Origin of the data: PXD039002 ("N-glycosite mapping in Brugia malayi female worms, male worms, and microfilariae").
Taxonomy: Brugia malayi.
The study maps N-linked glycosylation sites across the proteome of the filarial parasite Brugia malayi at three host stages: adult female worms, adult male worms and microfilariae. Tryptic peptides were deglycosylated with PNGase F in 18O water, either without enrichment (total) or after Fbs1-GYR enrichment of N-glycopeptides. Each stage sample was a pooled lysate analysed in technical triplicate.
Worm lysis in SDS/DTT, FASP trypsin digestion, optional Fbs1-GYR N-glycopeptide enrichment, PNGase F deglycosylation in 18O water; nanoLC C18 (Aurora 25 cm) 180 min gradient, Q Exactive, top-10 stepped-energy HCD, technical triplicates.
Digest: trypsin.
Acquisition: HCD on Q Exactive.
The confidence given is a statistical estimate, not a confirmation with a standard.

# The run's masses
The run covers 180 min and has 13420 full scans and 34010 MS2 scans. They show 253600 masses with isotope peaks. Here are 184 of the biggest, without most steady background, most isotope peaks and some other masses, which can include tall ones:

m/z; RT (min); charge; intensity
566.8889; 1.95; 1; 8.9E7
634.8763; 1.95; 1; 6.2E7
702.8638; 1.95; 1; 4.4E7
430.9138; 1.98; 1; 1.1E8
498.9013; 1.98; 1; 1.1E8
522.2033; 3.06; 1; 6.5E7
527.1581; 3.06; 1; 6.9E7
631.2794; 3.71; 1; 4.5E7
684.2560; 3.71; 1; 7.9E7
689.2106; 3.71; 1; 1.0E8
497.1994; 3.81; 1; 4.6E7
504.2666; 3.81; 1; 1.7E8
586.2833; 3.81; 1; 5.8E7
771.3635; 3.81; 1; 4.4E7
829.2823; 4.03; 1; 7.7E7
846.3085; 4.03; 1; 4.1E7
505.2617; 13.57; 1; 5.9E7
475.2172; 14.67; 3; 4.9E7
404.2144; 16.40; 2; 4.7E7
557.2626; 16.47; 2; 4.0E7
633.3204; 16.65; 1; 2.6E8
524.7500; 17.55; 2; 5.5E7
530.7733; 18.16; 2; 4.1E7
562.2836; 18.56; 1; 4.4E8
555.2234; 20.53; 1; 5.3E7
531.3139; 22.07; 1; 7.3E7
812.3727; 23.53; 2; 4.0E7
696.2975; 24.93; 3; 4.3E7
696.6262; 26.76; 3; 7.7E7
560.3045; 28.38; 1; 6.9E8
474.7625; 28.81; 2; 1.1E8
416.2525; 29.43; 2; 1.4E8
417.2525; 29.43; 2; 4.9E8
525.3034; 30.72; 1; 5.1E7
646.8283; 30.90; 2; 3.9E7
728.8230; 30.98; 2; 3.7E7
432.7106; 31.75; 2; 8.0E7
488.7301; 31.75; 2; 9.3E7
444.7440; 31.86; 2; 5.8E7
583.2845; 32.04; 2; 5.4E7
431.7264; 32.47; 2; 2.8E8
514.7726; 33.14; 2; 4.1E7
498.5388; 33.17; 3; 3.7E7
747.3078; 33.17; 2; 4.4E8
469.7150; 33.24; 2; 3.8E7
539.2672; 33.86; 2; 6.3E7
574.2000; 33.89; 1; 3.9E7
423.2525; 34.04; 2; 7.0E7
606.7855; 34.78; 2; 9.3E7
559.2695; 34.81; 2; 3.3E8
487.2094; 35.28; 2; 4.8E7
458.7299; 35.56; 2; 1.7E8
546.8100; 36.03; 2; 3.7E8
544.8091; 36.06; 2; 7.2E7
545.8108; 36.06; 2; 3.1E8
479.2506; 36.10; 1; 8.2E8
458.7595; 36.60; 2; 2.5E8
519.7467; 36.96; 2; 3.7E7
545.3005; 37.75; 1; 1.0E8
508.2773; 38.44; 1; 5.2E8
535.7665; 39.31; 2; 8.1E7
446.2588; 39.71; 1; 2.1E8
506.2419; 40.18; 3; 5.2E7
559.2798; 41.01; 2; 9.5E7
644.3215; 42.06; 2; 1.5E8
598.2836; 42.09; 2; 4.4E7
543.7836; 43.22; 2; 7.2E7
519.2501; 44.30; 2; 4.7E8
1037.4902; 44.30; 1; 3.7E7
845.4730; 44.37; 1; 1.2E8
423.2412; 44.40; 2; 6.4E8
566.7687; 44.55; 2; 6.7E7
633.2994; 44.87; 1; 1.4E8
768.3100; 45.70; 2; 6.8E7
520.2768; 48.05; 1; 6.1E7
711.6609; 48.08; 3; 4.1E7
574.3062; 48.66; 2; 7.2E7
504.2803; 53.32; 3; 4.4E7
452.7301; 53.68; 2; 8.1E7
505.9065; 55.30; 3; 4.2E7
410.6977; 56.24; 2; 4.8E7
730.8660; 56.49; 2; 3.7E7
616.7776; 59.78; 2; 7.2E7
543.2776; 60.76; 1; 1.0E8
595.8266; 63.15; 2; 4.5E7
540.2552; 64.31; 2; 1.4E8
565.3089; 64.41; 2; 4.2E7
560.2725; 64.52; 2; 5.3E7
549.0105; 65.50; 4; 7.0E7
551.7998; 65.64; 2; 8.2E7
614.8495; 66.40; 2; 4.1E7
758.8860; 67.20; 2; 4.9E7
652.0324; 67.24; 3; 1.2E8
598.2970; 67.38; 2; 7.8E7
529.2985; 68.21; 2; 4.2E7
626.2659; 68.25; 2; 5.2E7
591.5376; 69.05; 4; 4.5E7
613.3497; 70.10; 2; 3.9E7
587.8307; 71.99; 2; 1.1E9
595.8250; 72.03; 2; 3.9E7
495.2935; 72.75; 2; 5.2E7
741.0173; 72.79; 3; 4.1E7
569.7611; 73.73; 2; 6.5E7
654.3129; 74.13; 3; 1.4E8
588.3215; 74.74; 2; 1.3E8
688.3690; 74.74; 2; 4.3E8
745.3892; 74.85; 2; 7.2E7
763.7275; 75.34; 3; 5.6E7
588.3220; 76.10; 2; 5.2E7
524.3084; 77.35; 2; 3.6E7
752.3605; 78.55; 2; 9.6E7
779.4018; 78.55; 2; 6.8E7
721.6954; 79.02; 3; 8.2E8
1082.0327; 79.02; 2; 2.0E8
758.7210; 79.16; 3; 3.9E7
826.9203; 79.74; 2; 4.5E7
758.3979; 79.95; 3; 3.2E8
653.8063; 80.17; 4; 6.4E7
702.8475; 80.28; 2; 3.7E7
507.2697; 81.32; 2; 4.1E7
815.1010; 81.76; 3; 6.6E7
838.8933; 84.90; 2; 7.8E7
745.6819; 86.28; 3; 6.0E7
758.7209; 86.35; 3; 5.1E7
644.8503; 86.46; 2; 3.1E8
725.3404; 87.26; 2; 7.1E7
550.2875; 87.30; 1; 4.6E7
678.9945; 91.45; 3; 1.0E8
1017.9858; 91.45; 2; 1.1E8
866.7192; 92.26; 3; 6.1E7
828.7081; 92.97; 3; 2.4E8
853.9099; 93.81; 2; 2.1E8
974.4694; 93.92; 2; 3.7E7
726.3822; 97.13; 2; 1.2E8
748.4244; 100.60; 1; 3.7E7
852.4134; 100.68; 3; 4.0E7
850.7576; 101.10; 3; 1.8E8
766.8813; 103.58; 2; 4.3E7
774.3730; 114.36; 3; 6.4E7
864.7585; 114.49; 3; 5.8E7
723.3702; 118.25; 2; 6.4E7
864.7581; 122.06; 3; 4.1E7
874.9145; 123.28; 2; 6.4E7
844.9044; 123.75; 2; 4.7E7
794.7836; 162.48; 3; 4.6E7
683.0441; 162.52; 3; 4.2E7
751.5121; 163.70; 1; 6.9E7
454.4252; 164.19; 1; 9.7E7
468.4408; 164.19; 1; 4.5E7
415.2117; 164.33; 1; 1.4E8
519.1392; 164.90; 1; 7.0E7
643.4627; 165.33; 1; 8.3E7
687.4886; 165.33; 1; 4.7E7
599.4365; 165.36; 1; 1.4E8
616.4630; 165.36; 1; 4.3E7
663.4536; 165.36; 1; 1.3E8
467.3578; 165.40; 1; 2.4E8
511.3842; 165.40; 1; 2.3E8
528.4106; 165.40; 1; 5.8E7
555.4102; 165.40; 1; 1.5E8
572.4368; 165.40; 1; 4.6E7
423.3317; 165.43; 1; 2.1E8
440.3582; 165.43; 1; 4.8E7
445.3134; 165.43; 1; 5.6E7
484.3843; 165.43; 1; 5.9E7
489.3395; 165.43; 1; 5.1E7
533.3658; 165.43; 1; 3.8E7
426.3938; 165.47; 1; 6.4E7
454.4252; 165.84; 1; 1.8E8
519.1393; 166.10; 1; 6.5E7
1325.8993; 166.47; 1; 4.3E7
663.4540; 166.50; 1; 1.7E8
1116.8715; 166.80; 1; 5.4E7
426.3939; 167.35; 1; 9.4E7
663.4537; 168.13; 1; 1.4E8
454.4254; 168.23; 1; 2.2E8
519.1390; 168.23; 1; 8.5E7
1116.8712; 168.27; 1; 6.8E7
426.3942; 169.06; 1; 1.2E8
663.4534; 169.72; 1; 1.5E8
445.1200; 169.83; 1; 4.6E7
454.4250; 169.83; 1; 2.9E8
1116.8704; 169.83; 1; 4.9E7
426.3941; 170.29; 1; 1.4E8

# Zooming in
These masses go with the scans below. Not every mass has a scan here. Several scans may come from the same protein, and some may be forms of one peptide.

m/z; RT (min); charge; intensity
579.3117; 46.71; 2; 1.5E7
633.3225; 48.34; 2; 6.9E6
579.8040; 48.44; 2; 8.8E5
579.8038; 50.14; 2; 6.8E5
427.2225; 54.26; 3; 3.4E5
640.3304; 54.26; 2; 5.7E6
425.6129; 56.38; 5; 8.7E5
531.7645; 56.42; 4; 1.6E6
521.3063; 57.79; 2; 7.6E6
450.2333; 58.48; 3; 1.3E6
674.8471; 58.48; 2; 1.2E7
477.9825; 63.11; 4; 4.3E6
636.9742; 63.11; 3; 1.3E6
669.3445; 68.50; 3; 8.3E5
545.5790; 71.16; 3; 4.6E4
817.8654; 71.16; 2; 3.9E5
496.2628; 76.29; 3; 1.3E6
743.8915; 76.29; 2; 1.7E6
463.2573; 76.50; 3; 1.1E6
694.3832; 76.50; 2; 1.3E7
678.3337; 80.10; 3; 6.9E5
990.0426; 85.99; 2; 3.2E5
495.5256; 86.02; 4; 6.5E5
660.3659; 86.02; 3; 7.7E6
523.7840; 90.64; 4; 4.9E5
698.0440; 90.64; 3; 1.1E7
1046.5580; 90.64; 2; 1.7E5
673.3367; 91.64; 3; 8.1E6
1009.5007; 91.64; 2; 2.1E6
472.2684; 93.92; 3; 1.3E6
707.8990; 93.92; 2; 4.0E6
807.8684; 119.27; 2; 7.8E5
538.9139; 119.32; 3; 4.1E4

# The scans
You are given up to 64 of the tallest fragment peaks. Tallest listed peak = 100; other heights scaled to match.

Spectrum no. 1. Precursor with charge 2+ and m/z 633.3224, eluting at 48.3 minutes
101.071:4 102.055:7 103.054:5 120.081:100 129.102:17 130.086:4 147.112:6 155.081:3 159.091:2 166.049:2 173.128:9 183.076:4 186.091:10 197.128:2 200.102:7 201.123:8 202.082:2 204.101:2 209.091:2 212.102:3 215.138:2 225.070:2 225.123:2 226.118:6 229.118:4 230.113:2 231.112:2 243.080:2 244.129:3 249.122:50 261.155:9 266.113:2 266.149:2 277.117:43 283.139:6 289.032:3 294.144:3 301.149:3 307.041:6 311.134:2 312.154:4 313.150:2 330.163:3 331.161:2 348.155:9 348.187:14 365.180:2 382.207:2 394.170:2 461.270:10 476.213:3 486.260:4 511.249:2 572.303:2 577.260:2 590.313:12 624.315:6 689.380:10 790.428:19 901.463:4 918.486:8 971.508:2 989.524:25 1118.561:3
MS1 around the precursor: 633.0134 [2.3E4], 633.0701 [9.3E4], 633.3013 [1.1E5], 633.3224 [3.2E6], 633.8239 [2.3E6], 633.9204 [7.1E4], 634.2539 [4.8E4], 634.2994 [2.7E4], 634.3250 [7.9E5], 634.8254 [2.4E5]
Peak assignments: y1 +K (147.112) | y2 +N (261.155) | y3 +S (348.187) | y4 +L (461.270) | y5 +E (590.313) | y6 +V (689.380) | y7 +T (790.428) | y8 +Q (918.486) | y9 +A (989.524) | y10 +E (1118.561) | b2 +FE (277.117) | b3 +A (348.155) | b4 +Q (476.213) | b5 +T (577.260) | y1-H2O (129.102) | y1-NH3 (130.086) | y2-NH3 (244.129) | y3-NH3 (331.161) | y5-H2O (572.303) | y8-NH3 (901.463) | y9-H2O (971.508) | y9-H2O 2+ (486.260) | a2 (249.122) | p-H2O 2+ (624.315) | int TV-CO (173.128) | int AQ (200.102) | int TV (201.123) | int SN (202.082) | int QT-H2O (212.102) | int VE (229.118) | int QT (230.113) | int AQT-H2O (283.139) | int AQT (301.149) | int TVE-H2O (312.154) | int TVE (330.163) | immonium Q (101.071) | immonium E (102.055) | immonium F (120.081)
Interpretation: FEAQTVELSNK [confident]

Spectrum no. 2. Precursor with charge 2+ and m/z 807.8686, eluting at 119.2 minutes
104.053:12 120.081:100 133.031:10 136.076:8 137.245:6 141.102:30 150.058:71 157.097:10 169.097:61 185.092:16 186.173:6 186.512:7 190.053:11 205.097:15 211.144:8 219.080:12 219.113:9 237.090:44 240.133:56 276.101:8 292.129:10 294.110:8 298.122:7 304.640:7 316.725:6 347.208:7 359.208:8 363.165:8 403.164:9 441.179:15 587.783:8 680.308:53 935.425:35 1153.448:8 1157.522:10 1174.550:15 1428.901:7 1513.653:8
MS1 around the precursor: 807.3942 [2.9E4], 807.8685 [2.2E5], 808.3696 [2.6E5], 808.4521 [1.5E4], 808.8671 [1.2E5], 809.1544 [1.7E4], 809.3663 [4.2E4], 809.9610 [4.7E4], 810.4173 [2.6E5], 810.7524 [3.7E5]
Peak assignments: y1 +M (150.058) | y2 +S (237.090) | y3 +G (294.110) | y4 +F (441.179) | y7 +PAA (680.308) | b2 +SP (185.092) | b4 +SM (403.164) | b10 (935.425) | b13 +PAA (1174.550) | y2-H2O (219.080) | y3-H2O (276.101) | a2 (157.097) | int PA-CO (141.102) | int PA (169.097) | int FG (205.097) | int LP (211.144) | int AF (219.113) | int PAA (240.133) | int FGS (292.129) | int SAFG (363.165) | immonium M (104.053) | immonium F (120.081)
Interpretation: SPSMSAFGGLPAAFGSM [probable]

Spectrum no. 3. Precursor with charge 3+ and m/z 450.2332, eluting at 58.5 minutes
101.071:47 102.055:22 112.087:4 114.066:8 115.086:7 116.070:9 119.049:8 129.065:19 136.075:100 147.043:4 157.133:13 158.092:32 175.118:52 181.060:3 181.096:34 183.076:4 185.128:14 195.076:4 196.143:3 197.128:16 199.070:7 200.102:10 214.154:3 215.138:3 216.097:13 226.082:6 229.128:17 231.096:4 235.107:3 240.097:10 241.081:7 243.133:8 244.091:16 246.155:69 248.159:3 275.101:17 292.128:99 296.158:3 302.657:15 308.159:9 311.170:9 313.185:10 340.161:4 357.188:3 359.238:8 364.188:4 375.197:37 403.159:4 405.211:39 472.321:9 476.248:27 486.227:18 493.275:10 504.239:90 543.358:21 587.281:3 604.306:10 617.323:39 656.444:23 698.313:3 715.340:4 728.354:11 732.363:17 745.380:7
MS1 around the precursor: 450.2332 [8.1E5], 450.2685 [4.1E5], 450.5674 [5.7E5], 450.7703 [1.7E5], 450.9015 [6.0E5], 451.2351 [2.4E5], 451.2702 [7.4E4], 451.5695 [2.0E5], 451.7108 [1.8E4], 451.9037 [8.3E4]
Peak assignments: y1 +R (175.118) | y2 +A (246.155) | y3 +E (375.197) | y4 +E (504.239) | y5 +L (617.323) | y6 +Q (745.380) | b2 +YQ (292.128) | b3 +L (405.211) | b4 +A (476.248) | b5 +Q (604.306) | b6 +Q (732.363) | y1-NH3 (158.092) | y2-NH3 (229.128) | y3-H2O (357.188) | y4-H2O (486.227) | y6-NH3 (728.354) | y6-H2O 2+ (364.188) | b2-NH3 (275.101) | b5-NH3 (587.281) | b6-NH3 (715.340) | int LA-CO (157.133) | int LA (185.128) | int AQ (200.102) | int LE-CO (215.138) | int LE (243.133) | int QLA (313.185) | immonium Q (101.071) | immonium E (102.055) | immonium R-NH3 (112.087) | immonium Y (136.075)
Interpretation: YQLAQQLEEAR [confident]
Probably mixed in: NELALAIR [z=2] - b2 (244.091) | y3 (359.238) | y4 (472.321) | y5 (543.358) | y6 (656.444)

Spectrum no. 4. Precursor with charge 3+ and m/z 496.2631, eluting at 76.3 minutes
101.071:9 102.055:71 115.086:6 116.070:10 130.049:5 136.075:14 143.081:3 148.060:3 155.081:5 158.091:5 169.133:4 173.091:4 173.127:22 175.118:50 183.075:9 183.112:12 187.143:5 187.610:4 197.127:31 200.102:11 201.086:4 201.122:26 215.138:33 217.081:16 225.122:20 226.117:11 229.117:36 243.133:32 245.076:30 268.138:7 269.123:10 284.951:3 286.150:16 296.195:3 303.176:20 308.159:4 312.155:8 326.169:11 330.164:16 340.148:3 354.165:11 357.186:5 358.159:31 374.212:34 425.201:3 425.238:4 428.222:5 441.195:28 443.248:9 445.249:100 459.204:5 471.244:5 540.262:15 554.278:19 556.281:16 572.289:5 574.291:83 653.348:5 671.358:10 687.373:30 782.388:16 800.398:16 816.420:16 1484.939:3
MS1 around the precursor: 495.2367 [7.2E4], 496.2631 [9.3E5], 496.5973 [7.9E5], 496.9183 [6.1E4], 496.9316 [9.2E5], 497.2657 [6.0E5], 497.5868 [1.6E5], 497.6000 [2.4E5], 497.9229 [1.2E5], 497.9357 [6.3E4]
Peak assignments: y1 +R (175.118) | y2 +Q (303.176) | y3 +A (374.212) | y3 2+ (187.610) | y4 +A (445.249) | y5 +E (574.291) | y6 +L (687.373) | y7 +E (816.420) | b2 +ID (229.117) | b3 +E (358.159) | b4 +L (471.244) | b5 +T (572.289) | b6 +V (671.358) | b7 +E (800.398) | y1-NH3 (158.091) | y2-NH3 (286.150) | y3-NH3 (357.186) | y4-NH3 (428.222) | y5-H2O (556.281) | b3-H2O (340.148) | b5-H2O (554.278) | b6-H2O (653.348) | b7-H2O (782.388) | a2 (201.122) | a3 (330.164) | a4 (443.248) | int AA-CO (115.086) | int AA (143.081) | int EA-CO (173.091) | int EA-H2O (183.075) | int LT-CO (187.143) | int LT-H2O (197.127) | int AQ (200.102) | int EA (201.086) | int LT (215.138) | int DE-CO (217.081) | int EL-H2O (225.122) | int EL (243.133) | int DE (245.076) | int DELT (459.204) | immonium Q (101.071) | immonium E (102.055)
Interpretation: IDELTVELEAAQR [confident]

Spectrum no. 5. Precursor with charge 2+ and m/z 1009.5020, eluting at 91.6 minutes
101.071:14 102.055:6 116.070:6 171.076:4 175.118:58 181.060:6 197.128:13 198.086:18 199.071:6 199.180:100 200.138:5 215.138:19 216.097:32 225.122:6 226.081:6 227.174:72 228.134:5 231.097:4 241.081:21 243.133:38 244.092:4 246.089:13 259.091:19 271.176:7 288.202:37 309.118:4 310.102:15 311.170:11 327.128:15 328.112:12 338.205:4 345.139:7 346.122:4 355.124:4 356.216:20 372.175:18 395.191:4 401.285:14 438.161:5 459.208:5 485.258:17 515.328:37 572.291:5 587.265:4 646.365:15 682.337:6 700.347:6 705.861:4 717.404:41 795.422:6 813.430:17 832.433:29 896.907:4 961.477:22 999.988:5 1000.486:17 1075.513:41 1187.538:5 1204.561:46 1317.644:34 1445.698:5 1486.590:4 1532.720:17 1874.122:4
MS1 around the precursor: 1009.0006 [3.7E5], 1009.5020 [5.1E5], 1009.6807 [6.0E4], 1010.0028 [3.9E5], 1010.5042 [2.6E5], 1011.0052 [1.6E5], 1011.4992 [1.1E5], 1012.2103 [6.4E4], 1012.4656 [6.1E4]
Peak assignments: y1 +R (175.118) | y2 +L (288.202) | y3 +I (401.285) | y4 +N (515.328) | y5 +M (646.365) | y6 +A (717.404) | y7 +D (832.433) | y8 +E (961.477) | y9 +N (1075.513) | y10 +E (1204.561) | y11 +L (1317.644) | y12 +Q (1445.698) | y13 +S (1532.720) | b2 +LL (227.174) | b3 +E (356.216) | b4 +E (485.258) | b5 +S (572.291) | b6 +Q (700.347) | b7 +L (813.430) | y2-NH3 (271.176) | y10-NH3 (1187.538) | b3-H2O (338.205) | b6-H2O (682.337) | b7-H2O (795.422) | a2 (199.180) | p-H2O 2+ (999.988) | p-NH3 2+ (1000.486) | int SQ-H2O (198.086) | int NI-CO (200.138) | int LE-CO (215.138) | int SQ (216.097) | int LE-H2O (225.122) | int EN-H2O (226.081) | int NI (228.134) | int EE-CO (231.097) | int EE-H2O (241.081) | int LE (243.133) | int EN (244.092) | int MN (246.089) | int EE (259.091) | int ESQ-H2O (327.128) | int EES-H2O (328.112) | int ESQ (345.139) | int EES (346.122) | int LEE (372.175) | int LEES (459.208) | immonium Q (101.071) | immonium E (102.055)
Interpretation: LLEESQLENEDAMNILR at M+1 [confident]

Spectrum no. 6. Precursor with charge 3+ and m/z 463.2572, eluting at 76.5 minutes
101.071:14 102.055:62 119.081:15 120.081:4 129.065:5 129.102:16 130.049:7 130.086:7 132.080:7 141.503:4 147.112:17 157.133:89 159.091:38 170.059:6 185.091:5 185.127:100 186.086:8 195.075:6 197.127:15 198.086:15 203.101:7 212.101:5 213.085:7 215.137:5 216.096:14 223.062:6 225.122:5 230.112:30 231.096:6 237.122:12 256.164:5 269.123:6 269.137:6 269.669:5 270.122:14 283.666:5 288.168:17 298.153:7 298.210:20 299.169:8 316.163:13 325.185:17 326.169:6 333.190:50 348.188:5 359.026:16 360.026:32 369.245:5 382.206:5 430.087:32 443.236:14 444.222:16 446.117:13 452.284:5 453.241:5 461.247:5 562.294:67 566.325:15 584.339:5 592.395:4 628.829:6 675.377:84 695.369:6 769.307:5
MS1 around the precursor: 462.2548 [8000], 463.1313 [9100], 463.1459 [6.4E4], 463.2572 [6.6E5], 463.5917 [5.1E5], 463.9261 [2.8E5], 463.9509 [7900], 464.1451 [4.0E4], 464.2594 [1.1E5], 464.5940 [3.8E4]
Peak assignments: y1 +K (147.112) | y2 +W (333.190) | y3 +Q (461.247) | y4 +T (562.294) | y5 +I (675.377) | y7 2+ +TE (453.241) | b2 +LA (185.127) | b3 +L (298.210) | b4 +A (369.245) | b6 +NT (584.339) | y1-H2O (129.102) | y1-NH3 (130.086) | y2-NH3 (316.163) | y3-H2O (443.236) | y3-NH3 (444.222) | y11-H2O 2+ (628.829) | b6-H2O (566.325) | b7-H2O (695.369) | a2 (157.133) | int AN (186.086) | int IT-H2O (197.127) | int NT-H2O (198.086) | int TE-CO (203.101) | int TQ-H2O (212.101) | int TE-H2O (213.085) | int IT (215.137) | int NT (216.096) | int TQ (230.112) | int TE (231.096) | int ALA (256.164) | int LAN (299.169) | immonium Q (101.071) | immonium E (102.055) | immonium W (159.091)
Interpretation: LALANTEITQWK [confident]

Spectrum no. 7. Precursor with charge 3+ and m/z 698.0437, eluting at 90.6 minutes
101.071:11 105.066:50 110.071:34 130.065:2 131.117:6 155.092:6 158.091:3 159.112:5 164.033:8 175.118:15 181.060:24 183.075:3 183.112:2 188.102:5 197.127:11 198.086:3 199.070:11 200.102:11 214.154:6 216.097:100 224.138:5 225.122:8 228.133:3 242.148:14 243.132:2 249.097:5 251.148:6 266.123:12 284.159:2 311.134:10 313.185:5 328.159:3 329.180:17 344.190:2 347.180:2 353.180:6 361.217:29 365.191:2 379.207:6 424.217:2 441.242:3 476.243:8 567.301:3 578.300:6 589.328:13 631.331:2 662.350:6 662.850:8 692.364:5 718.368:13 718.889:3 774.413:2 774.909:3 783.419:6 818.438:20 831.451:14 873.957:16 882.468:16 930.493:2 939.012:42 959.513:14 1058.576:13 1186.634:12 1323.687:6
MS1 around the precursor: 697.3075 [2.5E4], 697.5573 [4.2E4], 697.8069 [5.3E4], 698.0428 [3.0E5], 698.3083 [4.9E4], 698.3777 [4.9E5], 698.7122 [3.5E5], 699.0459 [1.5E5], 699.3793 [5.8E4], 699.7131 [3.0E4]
Peak assignments: y1 +R (175.118) | y3 +SV (361.217) | y4 +D (476.243) | y5 +L (589.328) | y6 +E (718.368) | y7 +L (831.451) | y8 +Q (959.513) | y9 +V (1058.576) | y10 +Q (1186.634) | y11 +H (1323.687) | y11 2+ (662.350) | y12 2+ +L (718.889) | y14 2+ +AQ (818.438) | y15 2+ +Q (882.468) | y16 2+ +L (939.012) | b2 +SQ (216.097) | b3 +L (329.180) | b10 2+ (567.301) | b11 2+ +Q (631.331) | y1-NH3 (158.091) | y3-NH3 (344.190) | y13-NH3 2+ (774.413) | y15-NH3 2+ (873.957) | y16-NH3 2+ (930.493) | b2-H2O (198.086) | b2-NH3 (199.070) | a2 (188.102) | p-NH3 3+ (692.364) | int QA (200.102) | int QL-CO (214.154) | int LE-H2O (225.122) | int QV (228.133) | int QL (242.148) | int LE (243.132) | int LH (251.148) | int HQ (266.123) | int LQA (313.185) | int QAQ (328.159) | int HQV (365.191) | int QLH (379.207) | int QLQA (441.242) | immonium Q (101.071) | immonium H (110.071) | y11 2+ isotope (662.850) | y13-NH3 2+ isotope (774.909)
Interpretation: SQLQAQLHQVQLELDSVR [confident]

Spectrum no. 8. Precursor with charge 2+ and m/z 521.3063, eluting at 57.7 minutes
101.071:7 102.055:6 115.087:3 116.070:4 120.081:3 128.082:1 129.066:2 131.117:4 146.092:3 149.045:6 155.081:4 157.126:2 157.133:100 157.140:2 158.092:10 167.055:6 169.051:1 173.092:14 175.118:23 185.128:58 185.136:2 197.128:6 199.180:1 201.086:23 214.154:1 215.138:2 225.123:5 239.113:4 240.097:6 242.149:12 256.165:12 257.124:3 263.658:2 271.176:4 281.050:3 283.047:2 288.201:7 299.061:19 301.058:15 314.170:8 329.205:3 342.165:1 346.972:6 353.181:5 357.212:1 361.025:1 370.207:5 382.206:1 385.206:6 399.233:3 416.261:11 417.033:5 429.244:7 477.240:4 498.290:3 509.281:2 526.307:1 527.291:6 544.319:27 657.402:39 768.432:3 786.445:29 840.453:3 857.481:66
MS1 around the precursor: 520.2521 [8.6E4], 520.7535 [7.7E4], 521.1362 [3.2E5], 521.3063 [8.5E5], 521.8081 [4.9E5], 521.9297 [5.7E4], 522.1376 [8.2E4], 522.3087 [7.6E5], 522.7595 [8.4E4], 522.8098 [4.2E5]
Peak assignments: y1 +R (175.118) | y2 +L (288.201) | y3 +Q (416.261) | y4 +Q (544.319) | y5 +L (657.402) | y5 2+ (329.205) | y6 +E (786.445) | y7 +A (857.481) | y7 2+ (429.244) | b2 +AL (185.128) | b3 +A (256.165) | b4 +E (385.206) | b5 +L (498.290) | y1-NH3 (158.092) | y2-NH3 (271.176) | y3-NH3 (399.233) | y4-H2O (526.307) | y4-NH3 (527.291) | y6-H2O (768.432) | y7-NH3 (840.453) | a2 (157.133) | a4 (357.212) | int AE-CO (173.092) | int AE (201.086) | int LQ-CO (214.154) | int LQ (242.149) | int QQ (257.124) | int LAE (314.170) | int LQQ (370.207) | immonium Q (101.071) | immonium E (102.055)
Interpretation: ALAELQQLR [confident]

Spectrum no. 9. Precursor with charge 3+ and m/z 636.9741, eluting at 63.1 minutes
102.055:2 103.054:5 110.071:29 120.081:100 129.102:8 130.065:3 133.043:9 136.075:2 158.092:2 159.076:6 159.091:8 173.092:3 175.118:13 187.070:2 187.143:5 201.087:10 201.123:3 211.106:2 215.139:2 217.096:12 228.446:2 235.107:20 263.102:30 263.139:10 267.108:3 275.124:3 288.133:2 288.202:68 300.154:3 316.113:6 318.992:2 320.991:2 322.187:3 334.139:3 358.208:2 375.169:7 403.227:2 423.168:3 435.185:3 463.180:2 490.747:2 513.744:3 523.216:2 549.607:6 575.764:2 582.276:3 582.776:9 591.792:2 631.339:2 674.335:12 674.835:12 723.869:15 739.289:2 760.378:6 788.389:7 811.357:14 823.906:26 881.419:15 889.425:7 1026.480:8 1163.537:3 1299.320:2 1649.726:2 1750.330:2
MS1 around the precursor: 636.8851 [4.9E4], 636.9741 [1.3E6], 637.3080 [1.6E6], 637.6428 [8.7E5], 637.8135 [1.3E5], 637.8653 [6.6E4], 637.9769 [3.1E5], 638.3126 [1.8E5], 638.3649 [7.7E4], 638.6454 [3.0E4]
Peak assignments: y1 +R (175.118) | y2 +L (288.202) | y3 +D (403.227) | y5 +VE (631.339) | y6 +E (760.378) | y7 +E (889.425) | y8 +H (1026.480) | y8 2+ (513.744) | y9 +H (1163.537) | y9 2+ (582.276) | y11 2+ +AL (674.335) | y12 2+ +V (723.869) | y13 2+ +E (788.389) | y14 2+ +A (823.906) | y14 3+ (549.607) | y15 2+ +D (881.419) | b2 +FD (263.102) | b3 +A (334.139) | b4 +E (463.180) | b14 2+ (811.357) | y1-NH3 (158.092) | a2 (235.107) | a4 (435.185) | int DA-CO (159.076) | int AE-CO (173.092) | int DA (187.070) | int AE (201.087) | int HE (267.108) | int HH (275.124) | int AEV (300.154) | int DAE (316.113) | int ALH (322.187) | immonium E (102.055) | immonium H (110.071) | immonium F (120.081) | y11 2+ isotope (674.835)
Interpretation: FDAEVALHHEEVEDLR [confident]

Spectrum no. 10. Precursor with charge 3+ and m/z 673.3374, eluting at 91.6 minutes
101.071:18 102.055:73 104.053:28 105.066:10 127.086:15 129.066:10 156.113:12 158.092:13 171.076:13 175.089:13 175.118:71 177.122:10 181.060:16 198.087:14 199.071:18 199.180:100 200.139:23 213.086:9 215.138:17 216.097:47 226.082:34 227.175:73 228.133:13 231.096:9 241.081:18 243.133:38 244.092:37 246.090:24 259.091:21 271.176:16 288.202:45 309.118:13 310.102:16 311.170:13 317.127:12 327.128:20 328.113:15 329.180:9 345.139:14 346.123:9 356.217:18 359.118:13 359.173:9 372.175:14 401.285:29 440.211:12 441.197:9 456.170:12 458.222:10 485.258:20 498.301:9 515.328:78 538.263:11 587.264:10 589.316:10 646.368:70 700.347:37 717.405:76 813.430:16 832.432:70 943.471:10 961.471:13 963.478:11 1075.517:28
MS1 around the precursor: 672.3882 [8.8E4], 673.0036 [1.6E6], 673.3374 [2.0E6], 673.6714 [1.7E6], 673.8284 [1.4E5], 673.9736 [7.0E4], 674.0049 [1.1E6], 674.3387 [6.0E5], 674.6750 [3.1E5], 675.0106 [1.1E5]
Peak assignments: y1 +R (175.118) | y2 +L (288.202) | y3 +I (401.285) | y4 +N (515.328) | y5 +M (646.368) | y6 +A (717.405) | y7 +D (832.432) | y8 +E (961.471) | y9 +N (1075.517) | y9 2+ (538.263) | b2 +LL (227.175) | b3 +E (356.217) | b4 +E (485.258) | b6 +SQ (700.347) | b7 +L (813.430) | y1-NH3 (158.092) | y2-NH3 (271.176) | y4-NH3 (498.301) | y8-H2O (943.471) | a2 (199.180) | int SQ-H2O (198.087) | int NI-CO (200.139) | int LE-CO (215.138) | int SQ (216.097) | int EN-H2O (226.082) | int NI (228.133) | int EE-CO (231.096) | int EE-H2O (241.081) | int LE (243.133) | int EN (244.092) | int MN (246.090) | int EE (259.091) | int SQL-H2O (311.170) | int AMN (317.127) | int ESQ-H2O (327.128) | int EES-H2O (328.113) | int SQL (329.180) | int ESQ (345.139) | int EES (346.123) | int NED (359.118) | int MNI (359.173) | int LEE (372.175) | int ESQL (458.222) | immonium Q (101.071) | immonium E (102.055) | immonium M (104.053)
Interpretation: LLEESQLENEDAMNILR at M+1 [confident]

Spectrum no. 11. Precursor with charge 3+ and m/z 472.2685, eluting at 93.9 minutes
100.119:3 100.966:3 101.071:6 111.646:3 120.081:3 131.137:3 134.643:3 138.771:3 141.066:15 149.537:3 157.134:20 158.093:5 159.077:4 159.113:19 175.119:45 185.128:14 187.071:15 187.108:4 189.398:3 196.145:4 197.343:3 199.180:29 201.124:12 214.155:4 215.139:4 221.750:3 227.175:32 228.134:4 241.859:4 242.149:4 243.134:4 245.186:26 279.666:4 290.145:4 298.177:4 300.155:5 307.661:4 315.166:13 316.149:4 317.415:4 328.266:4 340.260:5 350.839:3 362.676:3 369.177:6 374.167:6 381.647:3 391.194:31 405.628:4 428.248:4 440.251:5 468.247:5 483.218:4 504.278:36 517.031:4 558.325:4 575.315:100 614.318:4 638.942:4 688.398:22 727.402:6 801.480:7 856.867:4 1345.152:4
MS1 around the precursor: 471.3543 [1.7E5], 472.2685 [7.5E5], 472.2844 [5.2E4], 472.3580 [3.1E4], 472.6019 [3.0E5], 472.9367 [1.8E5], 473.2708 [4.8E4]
Peak assignments: y1 +R (175.119) | y2 +D (290.145) | y3 +T (391.194) | y4 +L (504.278) | y5 +A (575.315) | y6 +I (688.398) | y7 +L (801.480) | y10 2+ +SVQ (558.325) | b2 +AD (187.071) | b3 +L (300.155) | b6 +SVQ (614.318) | b7 +L (727.402) | y1-NH3 (158.093) | y3-NH3 (374.167) | b4-H2O (369.177) | b5-H2O (468.247) | a2 (159.077) | int IA-CO (157.134) | int SV-CO (159.113) | int IA (185.128) | int SV (187.108) | int LI-CO (199.180) | int LS (201.124) | int QL-CO (214.155) | int LT (215.139) | int LI (227.175) | int VQ (228.134) | int QL (242.149) | int SVQ (315.166) | int DLS (316.149) | int LSVQ (428.248) | immonium Q (101.071)
Interpretation: ADLSVQLIALTDR [confident]

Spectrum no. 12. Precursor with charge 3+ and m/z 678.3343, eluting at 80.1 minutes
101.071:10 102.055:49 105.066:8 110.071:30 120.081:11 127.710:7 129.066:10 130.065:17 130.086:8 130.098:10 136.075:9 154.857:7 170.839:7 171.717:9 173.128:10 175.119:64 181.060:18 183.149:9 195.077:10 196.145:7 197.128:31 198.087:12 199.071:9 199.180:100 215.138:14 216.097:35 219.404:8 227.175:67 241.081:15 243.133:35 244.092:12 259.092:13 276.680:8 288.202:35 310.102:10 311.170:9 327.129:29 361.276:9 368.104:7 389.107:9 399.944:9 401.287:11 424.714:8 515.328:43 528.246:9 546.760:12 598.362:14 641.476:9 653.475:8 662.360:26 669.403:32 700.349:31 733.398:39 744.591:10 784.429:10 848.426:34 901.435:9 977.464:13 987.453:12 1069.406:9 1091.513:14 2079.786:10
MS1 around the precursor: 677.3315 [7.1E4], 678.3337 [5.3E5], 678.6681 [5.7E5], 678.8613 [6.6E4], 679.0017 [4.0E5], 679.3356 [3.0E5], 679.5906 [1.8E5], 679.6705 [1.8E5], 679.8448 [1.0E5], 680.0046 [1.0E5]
Peak assignments: y1 +R (175.119) | y2 +L (288.202) | y3 +I (401.287) | y4 +N (515.328) | y5 +M[+15.9949] (662.360) | y6 +A (733.398) | y7 +D (848.426) | y7 2+ (424.714) | y8 +E (977.464) | y9 +N (1091.513) | b2 +LL (227.175) | b6 (700.349) | y5-CH4SO (598.362) | y6-CH4SO (669.403) | y7-CH4SO (784.429) | a2 (199.180) | int SQ-H2O (198.087) | int LE-CO (215.138) | int SQ (216.097) | int EE-H2O (241.081) | int LE (243.133) | int EN (244.092) | int EE (259.092) | immonium Q (101.071) | immonium E (102.055)
Interpretation: LLEESQLENEDAM[+15.9949]NILR [confident]

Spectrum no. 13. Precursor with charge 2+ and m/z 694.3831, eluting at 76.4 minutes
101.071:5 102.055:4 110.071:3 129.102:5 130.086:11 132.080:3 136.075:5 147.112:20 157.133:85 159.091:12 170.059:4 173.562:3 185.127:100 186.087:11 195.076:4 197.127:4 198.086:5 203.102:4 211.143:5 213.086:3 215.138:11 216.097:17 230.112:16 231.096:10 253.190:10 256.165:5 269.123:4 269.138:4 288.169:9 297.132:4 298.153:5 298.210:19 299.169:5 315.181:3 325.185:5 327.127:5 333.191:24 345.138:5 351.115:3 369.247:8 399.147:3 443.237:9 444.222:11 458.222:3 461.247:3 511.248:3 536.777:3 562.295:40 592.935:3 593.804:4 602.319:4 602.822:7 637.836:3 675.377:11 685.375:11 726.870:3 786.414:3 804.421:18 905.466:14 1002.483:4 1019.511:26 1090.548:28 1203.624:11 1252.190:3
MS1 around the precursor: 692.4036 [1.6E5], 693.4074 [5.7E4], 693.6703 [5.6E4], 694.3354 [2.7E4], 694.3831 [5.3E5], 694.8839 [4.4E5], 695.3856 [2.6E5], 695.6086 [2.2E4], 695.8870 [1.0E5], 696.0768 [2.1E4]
The same neutral mass as scan 6, at another charge and at about the same time. Recurring here: that scan's b2, b3, b4, y1, y2, y3, y4 and y5.
Peak assignments: y1 +K (147.112) | y2 +W (333.191) | y3 +Q (461.247) | y4 +T (562.295) | y5 +I (675.377) | y6 +E (804.421) | y7 +T (905.466) | y8 +N (1019.511) | y9 +A (1090.548) | y10 +L (1203.624) | y10 2+ (602.319) | y11 2+ +A (637.836) | b2 +LA (185.127) | b3 +L (298.210) | b4 +A (369.247) | y1-H2O (129.102) | y1-NH3 (130.086) | y2-H2O (315.181) | y3-H2O (443.237) | y3-NH3 (444.222) | y6-H2O (786.414) | y8-NH3 (1002.483) | y10-NH3 2+ (593.804) | a2 (157.133) | p-H2O 2+ (685.375) | int AN (186.087) | int IT-H2O (197.127) | int NT-H2O (198.086) | int TE-CO (203.102) | int TE-H2O (213.086) | int IT (215.138) | int NT (216.097) | int TQ (230.112) | int TE (231.096) | int ALA (256.165) | int LAN (299.169) | int NTE-H2O (327.127) | int NTE (345.138) | int NTEI (458.222) | immonium Q (101.071) | immonium E (102.055) | immonium W (159.091)
Interpretation: LALANTEITQWK [confident]

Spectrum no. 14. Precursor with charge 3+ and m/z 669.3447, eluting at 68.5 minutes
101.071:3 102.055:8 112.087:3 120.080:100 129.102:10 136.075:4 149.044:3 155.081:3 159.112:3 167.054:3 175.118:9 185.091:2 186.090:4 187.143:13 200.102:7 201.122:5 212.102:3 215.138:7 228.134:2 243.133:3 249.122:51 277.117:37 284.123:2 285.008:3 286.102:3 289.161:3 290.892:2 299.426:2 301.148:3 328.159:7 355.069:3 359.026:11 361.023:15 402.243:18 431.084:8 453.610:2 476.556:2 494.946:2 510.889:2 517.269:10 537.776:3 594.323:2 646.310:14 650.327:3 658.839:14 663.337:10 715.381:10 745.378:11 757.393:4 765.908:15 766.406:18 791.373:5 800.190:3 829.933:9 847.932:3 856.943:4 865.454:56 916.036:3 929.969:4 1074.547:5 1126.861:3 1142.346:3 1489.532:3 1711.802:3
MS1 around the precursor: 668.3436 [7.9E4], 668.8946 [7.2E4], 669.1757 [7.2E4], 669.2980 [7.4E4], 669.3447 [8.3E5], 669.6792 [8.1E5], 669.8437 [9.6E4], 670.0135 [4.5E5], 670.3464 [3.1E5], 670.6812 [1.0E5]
Peak assignments: y1 +R (175.118) | y2 +N (289.161) | y3 +L (402.243) | y4 +D (517.269) | y5 +E (646.310) | y6 +V (745.378) | y9 +SNK (1074.547) | y9 2+ (537.776) | y10 2+ +L (594.323) | y11 2+ +E (658.839) | y12 2+ +I (715.381) | y13 2+ +T (765.908) | y14 2+ +Q (829.933) | y15 2+ +A (865.454) | y16 2+ +E (929.969) | b2 +FE (277.117) | y11-NH3 2+ (650.327) | y13-NH3 2+ (757.393) | y15-NH3 2+ (856.943) | a2 (249.122) | p-H2O 3+ (663.337) | int TI-CO (187.143) | int AQ (200.102) | int LS (201.122) | int TI (215.138) | int LN (228.134) | int IE (243.133) | int AQT (301.148) | immonium Q (101.071) | immonium E (102.055) | immonium R-NH3 (112.087) | immonium F (120.080) | y13 2+ isotope (766.406)
Interpretation: FEAQTIELSNKVEDLNR [confident]

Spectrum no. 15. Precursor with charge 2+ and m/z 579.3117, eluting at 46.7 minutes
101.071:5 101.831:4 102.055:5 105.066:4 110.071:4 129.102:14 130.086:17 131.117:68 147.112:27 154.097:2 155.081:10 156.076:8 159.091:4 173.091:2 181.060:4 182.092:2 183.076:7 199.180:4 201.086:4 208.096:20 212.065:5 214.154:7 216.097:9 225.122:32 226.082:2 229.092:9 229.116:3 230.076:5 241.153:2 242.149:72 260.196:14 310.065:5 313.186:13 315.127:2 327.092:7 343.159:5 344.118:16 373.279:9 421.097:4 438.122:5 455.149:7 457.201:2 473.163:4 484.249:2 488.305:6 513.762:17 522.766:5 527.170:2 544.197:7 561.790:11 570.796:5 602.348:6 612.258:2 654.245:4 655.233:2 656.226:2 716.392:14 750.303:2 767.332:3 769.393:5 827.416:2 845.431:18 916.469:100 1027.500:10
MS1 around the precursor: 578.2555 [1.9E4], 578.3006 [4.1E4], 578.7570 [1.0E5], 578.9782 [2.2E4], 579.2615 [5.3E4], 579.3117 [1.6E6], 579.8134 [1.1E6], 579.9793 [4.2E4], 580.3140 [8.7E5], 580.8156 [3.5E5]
Peak assignments: y1 +K (147.112) | y2 +L (260.196) | y3 +L (373.279) | y4 +D (488.305) | y5 +N (602.348) | y6 +N (716.392) | y7 +E (845.431) | y8 +A (916.469) | y9 2+ +Q (522.766) | b2 +LQ (242.149) | b3 +A (313.186) | y1-H2O (129.102) | y1-NH3 (130.086) | y7-H2O (827.416) | y9-NH3 (1027.500) | y9-H2O 2+ (513.762) | b2-NH3 (225.122) | b7-H2O (767.332) | a2 (214.154) | p-NH3 2+ (570.796) | int AE-CO (173.091) | int AE-H2O (183.076) | int AE (201.086) | int NN (229.092) | int DL (229.116) | int ND (230.076) | int AEN (315.127) | int NDL (343.159) | int NND (344.118) | int NNDL (457.201) | int ENND (473.163) | immonium Q (101.071) | immonium E (102.055)
Interpretation: LQAENNDLLK [confident]

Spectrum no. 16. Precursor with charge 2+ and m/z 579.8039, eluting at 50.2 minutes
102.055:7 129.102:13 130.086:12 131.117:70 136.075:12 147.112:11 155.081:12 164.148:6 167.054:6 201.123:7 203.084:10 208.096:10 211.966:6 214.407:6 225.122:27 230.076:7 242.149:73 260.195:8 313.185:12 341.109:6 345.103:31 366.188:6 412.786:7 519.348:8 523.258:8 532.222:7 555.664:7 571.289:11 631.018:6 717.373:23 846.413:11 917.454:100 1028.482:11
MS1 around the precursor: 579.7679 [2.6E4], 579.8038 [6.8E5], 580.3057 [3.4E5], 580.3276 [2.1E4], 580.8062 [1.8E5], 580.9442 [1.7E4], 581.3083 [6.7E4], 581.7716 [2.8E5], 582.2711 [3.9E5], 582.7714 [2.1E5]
Compared with scan 15, the neutral mass is about 0.98 Da heavier. Recurring here: scan 15's b2, b3, y1 and y2. Shifted by that mass, divided by the ion's charge: scan 15's y6 to 717.373, y7 to 846.413, y8 to 917.454, y9 2+ to 523.258.
Peak assignments: y1 +K (147.112) | y2 +L (260.195) | y6 (717.373) | y7 +E (846.413) | y8 +A (917.454) | y9 2+ +Q (523.258) | b2 +LQ (242.149) | b3 +A (313.185) | y1-H2O (129.102) | y1-NH3 (130.086) | y9-NH3 (1028.482) | b2-NH3 (225.122) | p-NH3 2+ (571.289) | int NN[+0.9840] (230.076) | int NN[+0.9840]D (345.103) | immonium E (102.055)
Interpretation: LQAENN[+0.9840]DLLK [possible]; alternatively LQAEN[+0.9840]NDLLK [possible]
These differ only in where the modification sits.

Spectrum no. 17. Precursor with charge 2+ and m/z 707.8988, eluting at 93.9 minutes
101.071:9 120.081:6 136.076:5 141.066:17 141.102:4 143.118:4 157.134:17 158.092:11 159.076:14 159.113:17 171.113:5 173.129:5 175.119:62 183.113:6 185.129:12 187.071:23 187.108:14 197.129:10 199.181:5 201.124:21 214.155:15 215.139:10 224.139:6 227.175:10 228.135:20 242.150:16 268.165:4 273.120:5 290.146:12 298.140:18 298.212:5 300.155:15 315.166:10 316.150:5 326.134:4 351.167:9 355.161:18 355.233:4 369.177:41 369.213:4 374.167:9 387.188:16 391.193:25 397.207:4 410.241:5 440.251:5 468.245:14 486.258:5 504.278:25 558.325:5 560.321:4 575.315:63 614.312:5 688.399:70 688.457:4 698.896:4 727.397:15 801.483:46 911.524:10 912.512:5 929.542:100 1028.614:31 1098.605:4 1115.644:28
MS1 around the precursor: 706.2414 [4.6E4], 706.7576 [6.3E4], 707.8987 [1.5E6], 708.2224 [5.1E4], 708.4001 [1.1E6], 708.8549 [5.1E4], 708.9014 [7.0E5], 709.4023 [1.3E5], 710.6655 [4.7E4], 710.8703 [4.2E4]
Same neutral mass as scan 11, in a different charge state and at about the same time. Recurring here: that scan's y1, y2, y3, y4, y5, y6, y7 and y10 2+.
Peak assignments: y1 +R (175.119) | y2 +D (290.146) | y3 +T (391.193) | y4 +L (504.278) | y5 +A (575.315) | y6 +I (688.399) | y7 +L (801.483) | y8 +Q (929.542) | y9 +V (1028.614) | y10 +S (1115.644) | y10 2+ (558.325) | b2 +AD (187.071) | b3 +L (300.155) | b4 +S (387.188) | b5 +V (486.258) | b6 +Q (614.312) | b7 +L (727.397) | b9 +IA (911.524) | y1-NH3 (158.092) | y2-NH3 (273.120) | y3-NH3 (374.167) | y8-NH3 (912.512) | b4-H2O (369.177) | b5-H2O (468.245) | a2 (159.076) | p-H2O 2+ (698.896) | int IA-CO (157.134) | int SV-CO (159.113) | int LS-CO (173.129) | int LS-H2O (183.113) | int IA (185.129) | int SV (187.108) | int LT-H2O (197.129) | int LI-CO (199.181) | int LS (201.124) | int QL-CO (214.155) | int LT (215.139) | int LI (227.175) | int VQ (228.135) | int QL (242.150) | int DLS-H2O (298.140) | int LIA (298.212) | int SVQ (315.166) | int DLS (316.150) | int QLI (355.233) | immonium Q (101.071)
Interpretation: ADLSVQLIALTDR [confident]

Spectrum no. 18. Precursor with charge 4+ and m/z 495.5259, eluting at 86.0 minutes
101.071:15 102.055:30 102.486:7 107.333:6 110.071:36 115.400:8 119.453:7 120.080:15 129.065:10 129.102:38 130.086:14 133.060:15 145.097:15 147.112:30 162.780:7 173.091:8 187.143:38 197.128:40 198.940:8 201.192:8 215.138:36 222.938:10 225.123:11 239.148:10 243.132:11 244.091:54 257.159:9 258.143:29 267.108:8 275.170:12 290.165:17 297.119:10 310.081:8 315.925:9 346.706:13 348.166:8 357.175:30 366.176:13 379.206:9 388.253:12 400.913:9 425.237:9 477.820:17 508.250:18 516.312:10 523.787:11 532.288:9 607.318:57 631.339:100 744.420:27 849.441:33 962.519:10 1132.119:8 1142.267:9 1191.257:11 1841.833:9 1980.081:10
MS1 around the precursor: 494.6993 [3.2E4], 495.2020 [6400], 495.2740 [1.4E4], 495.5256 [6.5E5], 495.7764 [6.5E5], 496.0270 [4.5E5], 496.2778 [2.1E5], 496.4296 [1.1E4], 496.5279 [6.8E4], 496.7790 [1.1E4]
Peak assignments: y1 +K (147.112) | y2 +Q (275.170) | y3 +L (388.253) | y4 +Q (516.312) | y5 +D (631.339) | y6 +I (744.420) | b3 +LQH (379.206) | b4 +E (508.250) | b5 +V (607.318) | b7 +IE (849.441) | b8 +L (962.519) | b9 2+ +T (532.288) | y1-H2O (129.102) | y1-NH3 (130.086) | y2-H2O (257.159) | y2-NH3 (258.143) | b2-NH3 (225.123) | int TA-CO (145.097) | int TA (173.091) | int LT-CO (187.143) | int LT-H2O (197.128) | int LT (215.138) | int IE (243.132) | int DQ (244.091) | int HE (267.108) | int HEV-H2O (348.166) | int IDQ (357.175) | int HEV (366.176) | immonium Q (101.071) | immonium E (102.055) | immonium H (110.071)
Interpretation: LQHEVIELTATIDQLQK [confident]

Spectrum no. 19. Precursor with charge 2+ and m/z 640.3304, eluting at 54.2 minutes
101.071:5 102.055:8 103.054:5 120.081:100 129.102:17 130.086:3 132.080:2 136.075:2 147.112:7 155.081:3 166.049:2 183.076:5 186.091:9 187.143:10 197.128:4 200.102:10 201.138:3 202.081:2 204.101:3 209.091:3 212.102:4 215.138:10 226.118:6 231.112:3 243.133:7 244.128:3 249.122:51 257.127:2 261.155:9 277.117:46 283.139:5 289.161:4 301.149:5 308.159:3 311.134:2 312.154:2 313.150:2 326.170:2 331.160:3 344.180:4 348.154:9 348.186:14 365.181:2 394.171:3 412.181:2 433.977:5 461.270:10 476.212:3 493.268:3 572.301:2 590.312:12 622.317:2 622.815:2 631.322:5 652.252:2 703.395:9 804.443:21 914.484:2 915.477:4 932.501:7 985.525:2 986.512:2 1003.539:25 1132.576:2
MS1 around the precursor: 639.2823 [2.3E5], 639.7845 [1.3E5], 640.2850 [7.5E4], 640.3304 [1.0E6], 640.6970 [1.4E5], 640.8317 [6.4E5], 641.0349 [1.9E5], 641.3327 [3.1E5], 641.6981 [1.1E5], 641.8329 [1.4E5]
Peak assignments: y1 +K (147.112) | y2 +N (261.155) | y3 +S (348.186) | y4 +L (461.270) | y5 +E (590.312) | y6 +I (703.395) | y7 +T (804.443) | y8 +Q (932.501) | y9 +A (1003.539) | y10 +E (1132.576) | b2 +FE (277.117) | b3 +A (348.154) | b4 +Q (476.212) | y1-H2O (129.102) | y1-NH3 (130.086) | y2-NH3 (244.128) | y3-NH3 (331.160) | y5-H2O (572.301) | y8-H2O (914.484) | y8-NH3 (915.477) | y9-H2O (985.525) | y9-NH3 (986.512) | y9-H2O 2+ (493.268) | a2 (249.122) | p-H2O 2+ (631.322) | int TI-CO (187.143) | int TI-H2O (197.128) | int AQ (200.102) | int SN (202.081) | int TI (215.138) | int IE (243.133) | int AQT-H2O (283.139) | int AQT (301.149) | int TIE-H2O (326.170) | int TIE (344.180) | immonium Q (101.071) | immonium E (102.055) | immonium F (120.081)
Interpretation: FEAQTIELSNK [confident]

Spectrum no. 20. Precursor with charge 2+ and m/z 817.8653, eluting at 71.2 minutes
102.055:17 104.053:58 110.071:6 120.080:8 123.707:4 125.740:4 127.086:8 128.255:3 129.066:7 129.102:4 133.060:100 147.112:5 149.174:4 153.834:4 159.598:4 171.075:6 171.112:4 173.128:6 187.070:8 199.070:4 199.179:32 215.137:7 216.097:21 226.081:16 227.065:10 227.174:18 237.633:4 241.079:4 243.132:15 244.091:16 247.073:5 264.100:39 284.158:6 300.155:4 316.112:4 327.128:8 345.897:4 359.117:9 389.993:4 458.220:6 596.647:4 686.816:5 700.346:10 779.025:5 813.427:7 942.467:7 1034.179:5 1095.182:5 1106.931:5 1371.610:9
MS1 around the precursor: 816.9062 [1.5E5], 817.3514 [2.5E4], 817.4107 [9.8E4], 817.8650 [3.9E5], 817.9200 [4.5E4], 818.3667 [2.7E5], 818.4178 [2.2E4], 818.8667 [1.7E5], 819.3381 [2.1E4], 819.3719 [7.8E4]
Compared with scan 12, the neutral mass is about 398.27 Da lighter. Shared peaks include scan 12's b2 and b6. Moved by the same mass: scan 12's y5 to 264.100 (y2 here).
Peak assignments: y1 +N (133.060) | y2 +M (264.100) | b2 +LL (227.174) | b6 (700.346) | b7 +L (813.427) | b8 +E (942.467) | b12 (1371.610) | y2-NH3 (247.073) | a2 (199.179) | int DA (187.070) | int LE-CO (215.137) | int SQ (216.097) | int EN-H2O (226.081) | int LE (243.132) | int EN (244.091) | int EDA (316.112) | int NED (359.117) | int ESQL (458.220) | immonium E (102.055) | immonium M (104.053)
Interpretation: LLEESQLENEDAMN [probable]

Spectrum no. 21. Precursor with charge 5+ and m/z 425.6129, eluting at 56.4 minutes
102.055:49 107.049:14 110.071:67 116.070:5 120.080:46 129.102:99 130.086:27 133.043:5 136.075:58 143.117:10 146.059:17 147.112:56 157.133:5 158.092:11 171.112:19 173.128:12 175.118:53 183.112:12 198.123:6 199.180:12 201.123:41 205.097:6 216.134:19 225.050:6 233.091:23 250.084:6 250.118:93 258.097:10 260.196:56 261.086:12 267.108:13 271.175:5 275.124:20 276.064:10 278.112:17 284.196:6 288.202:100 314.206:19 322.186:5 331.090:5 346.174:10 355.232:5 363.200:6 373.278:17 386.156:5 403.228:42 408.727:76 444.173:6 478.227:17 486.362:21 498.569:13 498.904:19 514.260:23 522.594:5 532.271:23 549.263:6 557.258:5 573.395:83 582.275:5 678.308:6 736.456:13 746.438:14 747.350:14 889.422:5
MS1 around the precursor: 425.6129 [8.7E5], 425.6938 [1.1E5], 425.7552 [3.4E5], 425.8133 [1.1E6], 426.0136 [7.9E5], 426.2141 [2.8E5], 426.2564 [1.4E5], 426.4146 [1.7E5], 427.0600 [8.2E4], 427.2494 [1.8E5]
Relative to scan 9, the neutral mass is about 215.13 Da heavier. The peaks in common include scan 9's y1, y2, y3, y7 and y9 2+. Moved by the same mass: that scan's b2 to 478.227 (b4 here), b3 to 549.263 (b5 here), b4 to 678.308 (b6 here).
Peak assignments: y1 +R (175.118) | y2 +L (288.202) | y3 +D (403.228) | y4 +E (532.271) | y7 +EEV (889.422) | y9 2+ +HH (582.275) | b2 +SK (216.134) | b3 +F (363.200) | b4 +D (478.227) | b5 +A (549.263) | b6 +E (678.308) | b13 2+ (747.350) | b13 3+ (498.569) | y1-NH3 (158.092) | y2-NH3 (271.175) | y4-H2O (514.260) | b2-H2O (198.123) | b3-NH3 (346.174) | int VAL (284.196) | int ALH (322.186) | immonium E (102.055) | immonium H (110.071) | immonium F (120.080) | b13 3+ isotope (498.904)
Interpretation: SKFDAEVALHHEEVEDLR [confident]
Probably mixed in: NYSLIIK [z=2] - y1 (147.112) | y2 (260.196) | b2 (278.112) | y3 (373.278) | y4 (486.362) | y5 (573.395) | y6 (736.456)

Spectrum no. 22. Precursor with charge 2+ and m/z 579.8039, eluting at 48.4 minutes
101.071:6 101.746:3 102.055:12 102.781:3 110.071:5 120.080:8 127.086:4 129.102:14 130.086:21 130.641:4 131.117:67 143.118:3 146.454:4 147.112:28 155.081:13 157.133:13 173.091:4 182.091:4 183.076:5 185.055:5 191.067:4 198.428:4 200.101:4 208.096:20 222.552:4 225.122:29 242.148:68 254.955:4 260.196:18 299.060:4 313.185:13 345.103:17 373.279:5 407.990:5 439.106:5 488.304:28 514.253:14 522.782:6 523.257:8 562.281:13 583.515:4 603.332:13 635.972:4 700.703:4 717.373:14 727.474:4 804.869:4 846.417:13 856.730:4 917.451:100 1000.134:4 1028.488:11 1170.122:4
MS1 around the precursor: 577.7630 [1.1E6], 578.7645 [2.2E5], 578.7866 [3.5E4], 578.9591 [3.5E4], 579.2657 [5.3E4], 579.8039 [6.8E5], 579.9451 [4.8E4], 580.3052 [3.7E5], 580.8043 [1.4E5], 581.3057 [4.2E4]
Relative to scan 15, this peptide measures about 0.98 Da heavier. Recurring here: scan 15's b2, b3, y1, y2, y3 and y4. Shifted by that mass, divided by the ion's charge: scan 15's y5 to 603.332, y6 to 717.373, y7 to 846.417, y8 to 917.451, y9 2+ to 523.257.
Peak assignments: y1 +K (147.112) | y2 +L (260.196) | y3 +L (373.279) | y4 +D (488.304) | y5 +N[+0.9840] (603.332) | y6 +N (717.373) | y7 +E (846.417) | y8 +A (917.451) | y9 2+ +Q (523.257) | b2 +LQ (242.148) | b3 +A (313.185) | y1-H2O (129.102) | y1-NH3 (130.086) | y9-NH3 (1028.488) | y9-H2O 2+ (514.253) | b2-NH3 (225.122) | int QA (200.101) | int NN[+0.9840]D (345.103) | immonium Q (101.071) | immonium E (102.055)
Interpretation: LQAENN[+0.9840]DLLK [probable]

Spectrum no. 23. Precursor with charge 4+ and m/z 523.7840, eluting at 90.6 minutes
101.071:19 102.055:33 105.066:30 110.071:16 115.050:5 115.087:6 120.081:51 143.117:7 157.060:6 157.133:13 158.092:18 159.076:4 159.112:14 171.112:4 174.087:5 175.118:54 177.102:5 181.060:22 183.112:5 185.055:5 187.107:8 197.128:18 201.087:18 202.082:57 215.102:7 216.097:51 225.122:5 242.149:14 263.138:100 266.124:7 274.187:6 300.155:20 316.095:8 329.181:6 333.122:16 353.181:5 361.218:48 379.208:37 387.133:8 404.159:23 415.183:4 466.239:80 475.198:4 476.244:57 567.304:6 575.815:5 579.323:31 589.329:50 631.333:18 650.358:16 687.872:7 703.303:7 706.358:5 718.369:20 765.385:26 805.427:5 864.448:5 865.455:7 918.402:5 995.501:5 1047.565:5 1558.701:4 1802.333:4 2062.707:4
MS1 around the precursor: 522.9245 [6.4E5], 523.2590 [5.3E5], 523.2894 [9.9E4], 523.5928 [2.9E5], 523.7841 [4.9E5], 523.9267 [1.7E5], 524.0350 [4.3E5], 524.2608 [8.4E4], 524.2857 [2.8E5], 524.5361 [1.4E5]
The same neutral mass as scan 7, in a different charge state and at about the same time. Recurring here: scan 7's b3, b10 2+, b11 2+, y1, y3, y4, y5 and y6.
Peak assignments: y1 +R (175.118) | y2 +V (274.187) | y3 +S (361.218) | y4 +D (476.244) | y5 +L (589.329) | y6 +E (718.369) | b2 +SQ (216.097) | b3 +L (329.181) | b10 2+ (567.304) | b11 2+ +Q (631.333) | b12 2+ +L (687.872) | y1-NH3 (158.092) | immonium Q (101.071) | immonium E (102.055) | immonium H (110.071)
Interpretation: SQLQAQLHQVQLELDSVR [confident]
Probably mixed in: SNMAVAEVDALSGFR [z=3] - b2 (202.082) | b3 (333.122) | y3 (379.208) | b4 (404.159) | y4 (466.239) | y5 (579.323) | y6 (650.358) | b7 (703.303) | y7 (765.385) | y8 (864.448)

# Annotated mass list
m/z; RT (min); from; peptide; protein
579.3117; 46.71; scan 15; LQAENNDLLK; Paramyosin (Q01202)
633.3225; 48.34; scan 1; FEAQTVELSNK; Paramyosin (Q01202)
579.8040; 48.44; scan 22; LQAENN[+0.9840]DLLK; Paramyosin (Q01202)
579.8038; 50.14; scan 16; LQAENN[+0.9840]DLLK (site uncertain); Paramyosin (Q01202)
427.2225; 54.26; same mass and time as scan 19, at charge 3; FEAQTIELSNK; a variant or close relative of Paramyosin (Q01202)
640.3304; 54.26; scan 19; FEAQTIELSNK; a variant or close relative of Paramyosin (Q01202)
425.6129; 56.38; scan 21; SKFDAEVALHHEEVEDLR; Paramyosin (Q01202)
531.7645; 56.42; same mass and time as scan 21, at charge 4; SKFDAEVALHHEEVEDLR; Paramyosin (Q01202)
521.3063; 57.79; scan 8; ALAELQQLR; Paramyosin (Q01202)
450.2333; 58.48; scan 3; YQLAQQLEEAR; Paramyosin (Q01202)
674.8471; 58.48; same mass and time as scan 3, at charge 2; YQLAQQLEEAR; Paramyosin (Q01202)
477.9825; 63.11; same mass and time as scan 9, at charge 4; FDAEVALHHEEVEDLR; Paramyosin (Q01202)
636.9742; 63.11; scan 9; FDAEVALHHEEVEDLR; Paramyosin (Q01202)
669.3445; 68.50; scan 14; FEAQTIELSNKVEDLNR; a variant or close relative of Paramyosin (Q01202)
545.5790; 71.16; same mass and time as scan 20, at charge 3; LLEESQLENEDAMN; Paramyosin (Q01202)
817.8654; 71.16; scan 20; LLEESQLENEDAMN; Paramyosin (Q01202)
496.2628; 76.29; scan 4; IDELTVELEAAQR; Paramyosin (Q01202)
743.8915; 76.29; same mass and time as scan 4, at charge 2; IDELTVELEAAQR; Paramyosin (Q01202)
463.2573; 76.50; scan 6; LALANTEITQWK; Paramyosin (Q01202)
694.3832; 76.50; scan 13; LALANTEITQWK; Paramyosin (Q01202)
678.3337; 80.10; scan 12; LLEESQLENEDAM[+15.9949]NILR; Paramyosin (Q01202)
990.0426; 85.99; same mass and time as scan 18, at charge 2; LQHEVIELTATIDQLQK; a variant or close relative of Paramyosin (Q01202)
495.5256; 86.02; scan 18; LQHEVIELTATIDQLQK; a variant or close relative of Paramyosin (Q01202)
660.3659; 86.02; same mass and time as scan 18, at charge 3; LQHEVIELTATIDQLQK; a variant or close relative of Paramyosin (Q01202)
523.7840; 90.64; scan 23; SQLQAQLHQVQLELDSVR; Paramyosin (Q01202)
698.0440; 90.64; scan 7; SQLQAQLHQVQLELDSVR; Paramyosin (Q01202)
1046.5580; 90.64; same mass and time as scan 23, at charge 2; SQLQAQLHQVQLELDSVR; Paramyosin (Q01202)
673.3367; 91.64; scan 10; LLEESQLENEDAMNILR at M+1; Paramyosin (Q01202)
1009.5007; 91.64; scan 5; LLEESQLENEDAMNILR at M+1; Paramyosin (Q01202)
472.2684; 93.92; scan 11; ADLSVQLIALTDR; Paramyosin (Q01202)
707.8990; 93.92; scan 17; ADLSVQLIALTDR; Paramyosin (Q01202)
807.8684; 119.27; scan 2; SPSMSAFGGLPAAFGSM; Paramyosin (Q01202)
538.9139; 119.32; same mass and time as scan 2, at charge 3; SPSMSAFGGLPAAFGSM; Paramyosin (Q01202)

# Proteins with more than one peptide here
- Scans 1, 2, 3, 4, 5, 6, 7, 8, 9, 10, 11, 12, 13, 14, 15, 16, 17, 18, 19, 20, 21, 22 and 23: 16 peptides of Paramyosin (Q01202) or of its close relatives.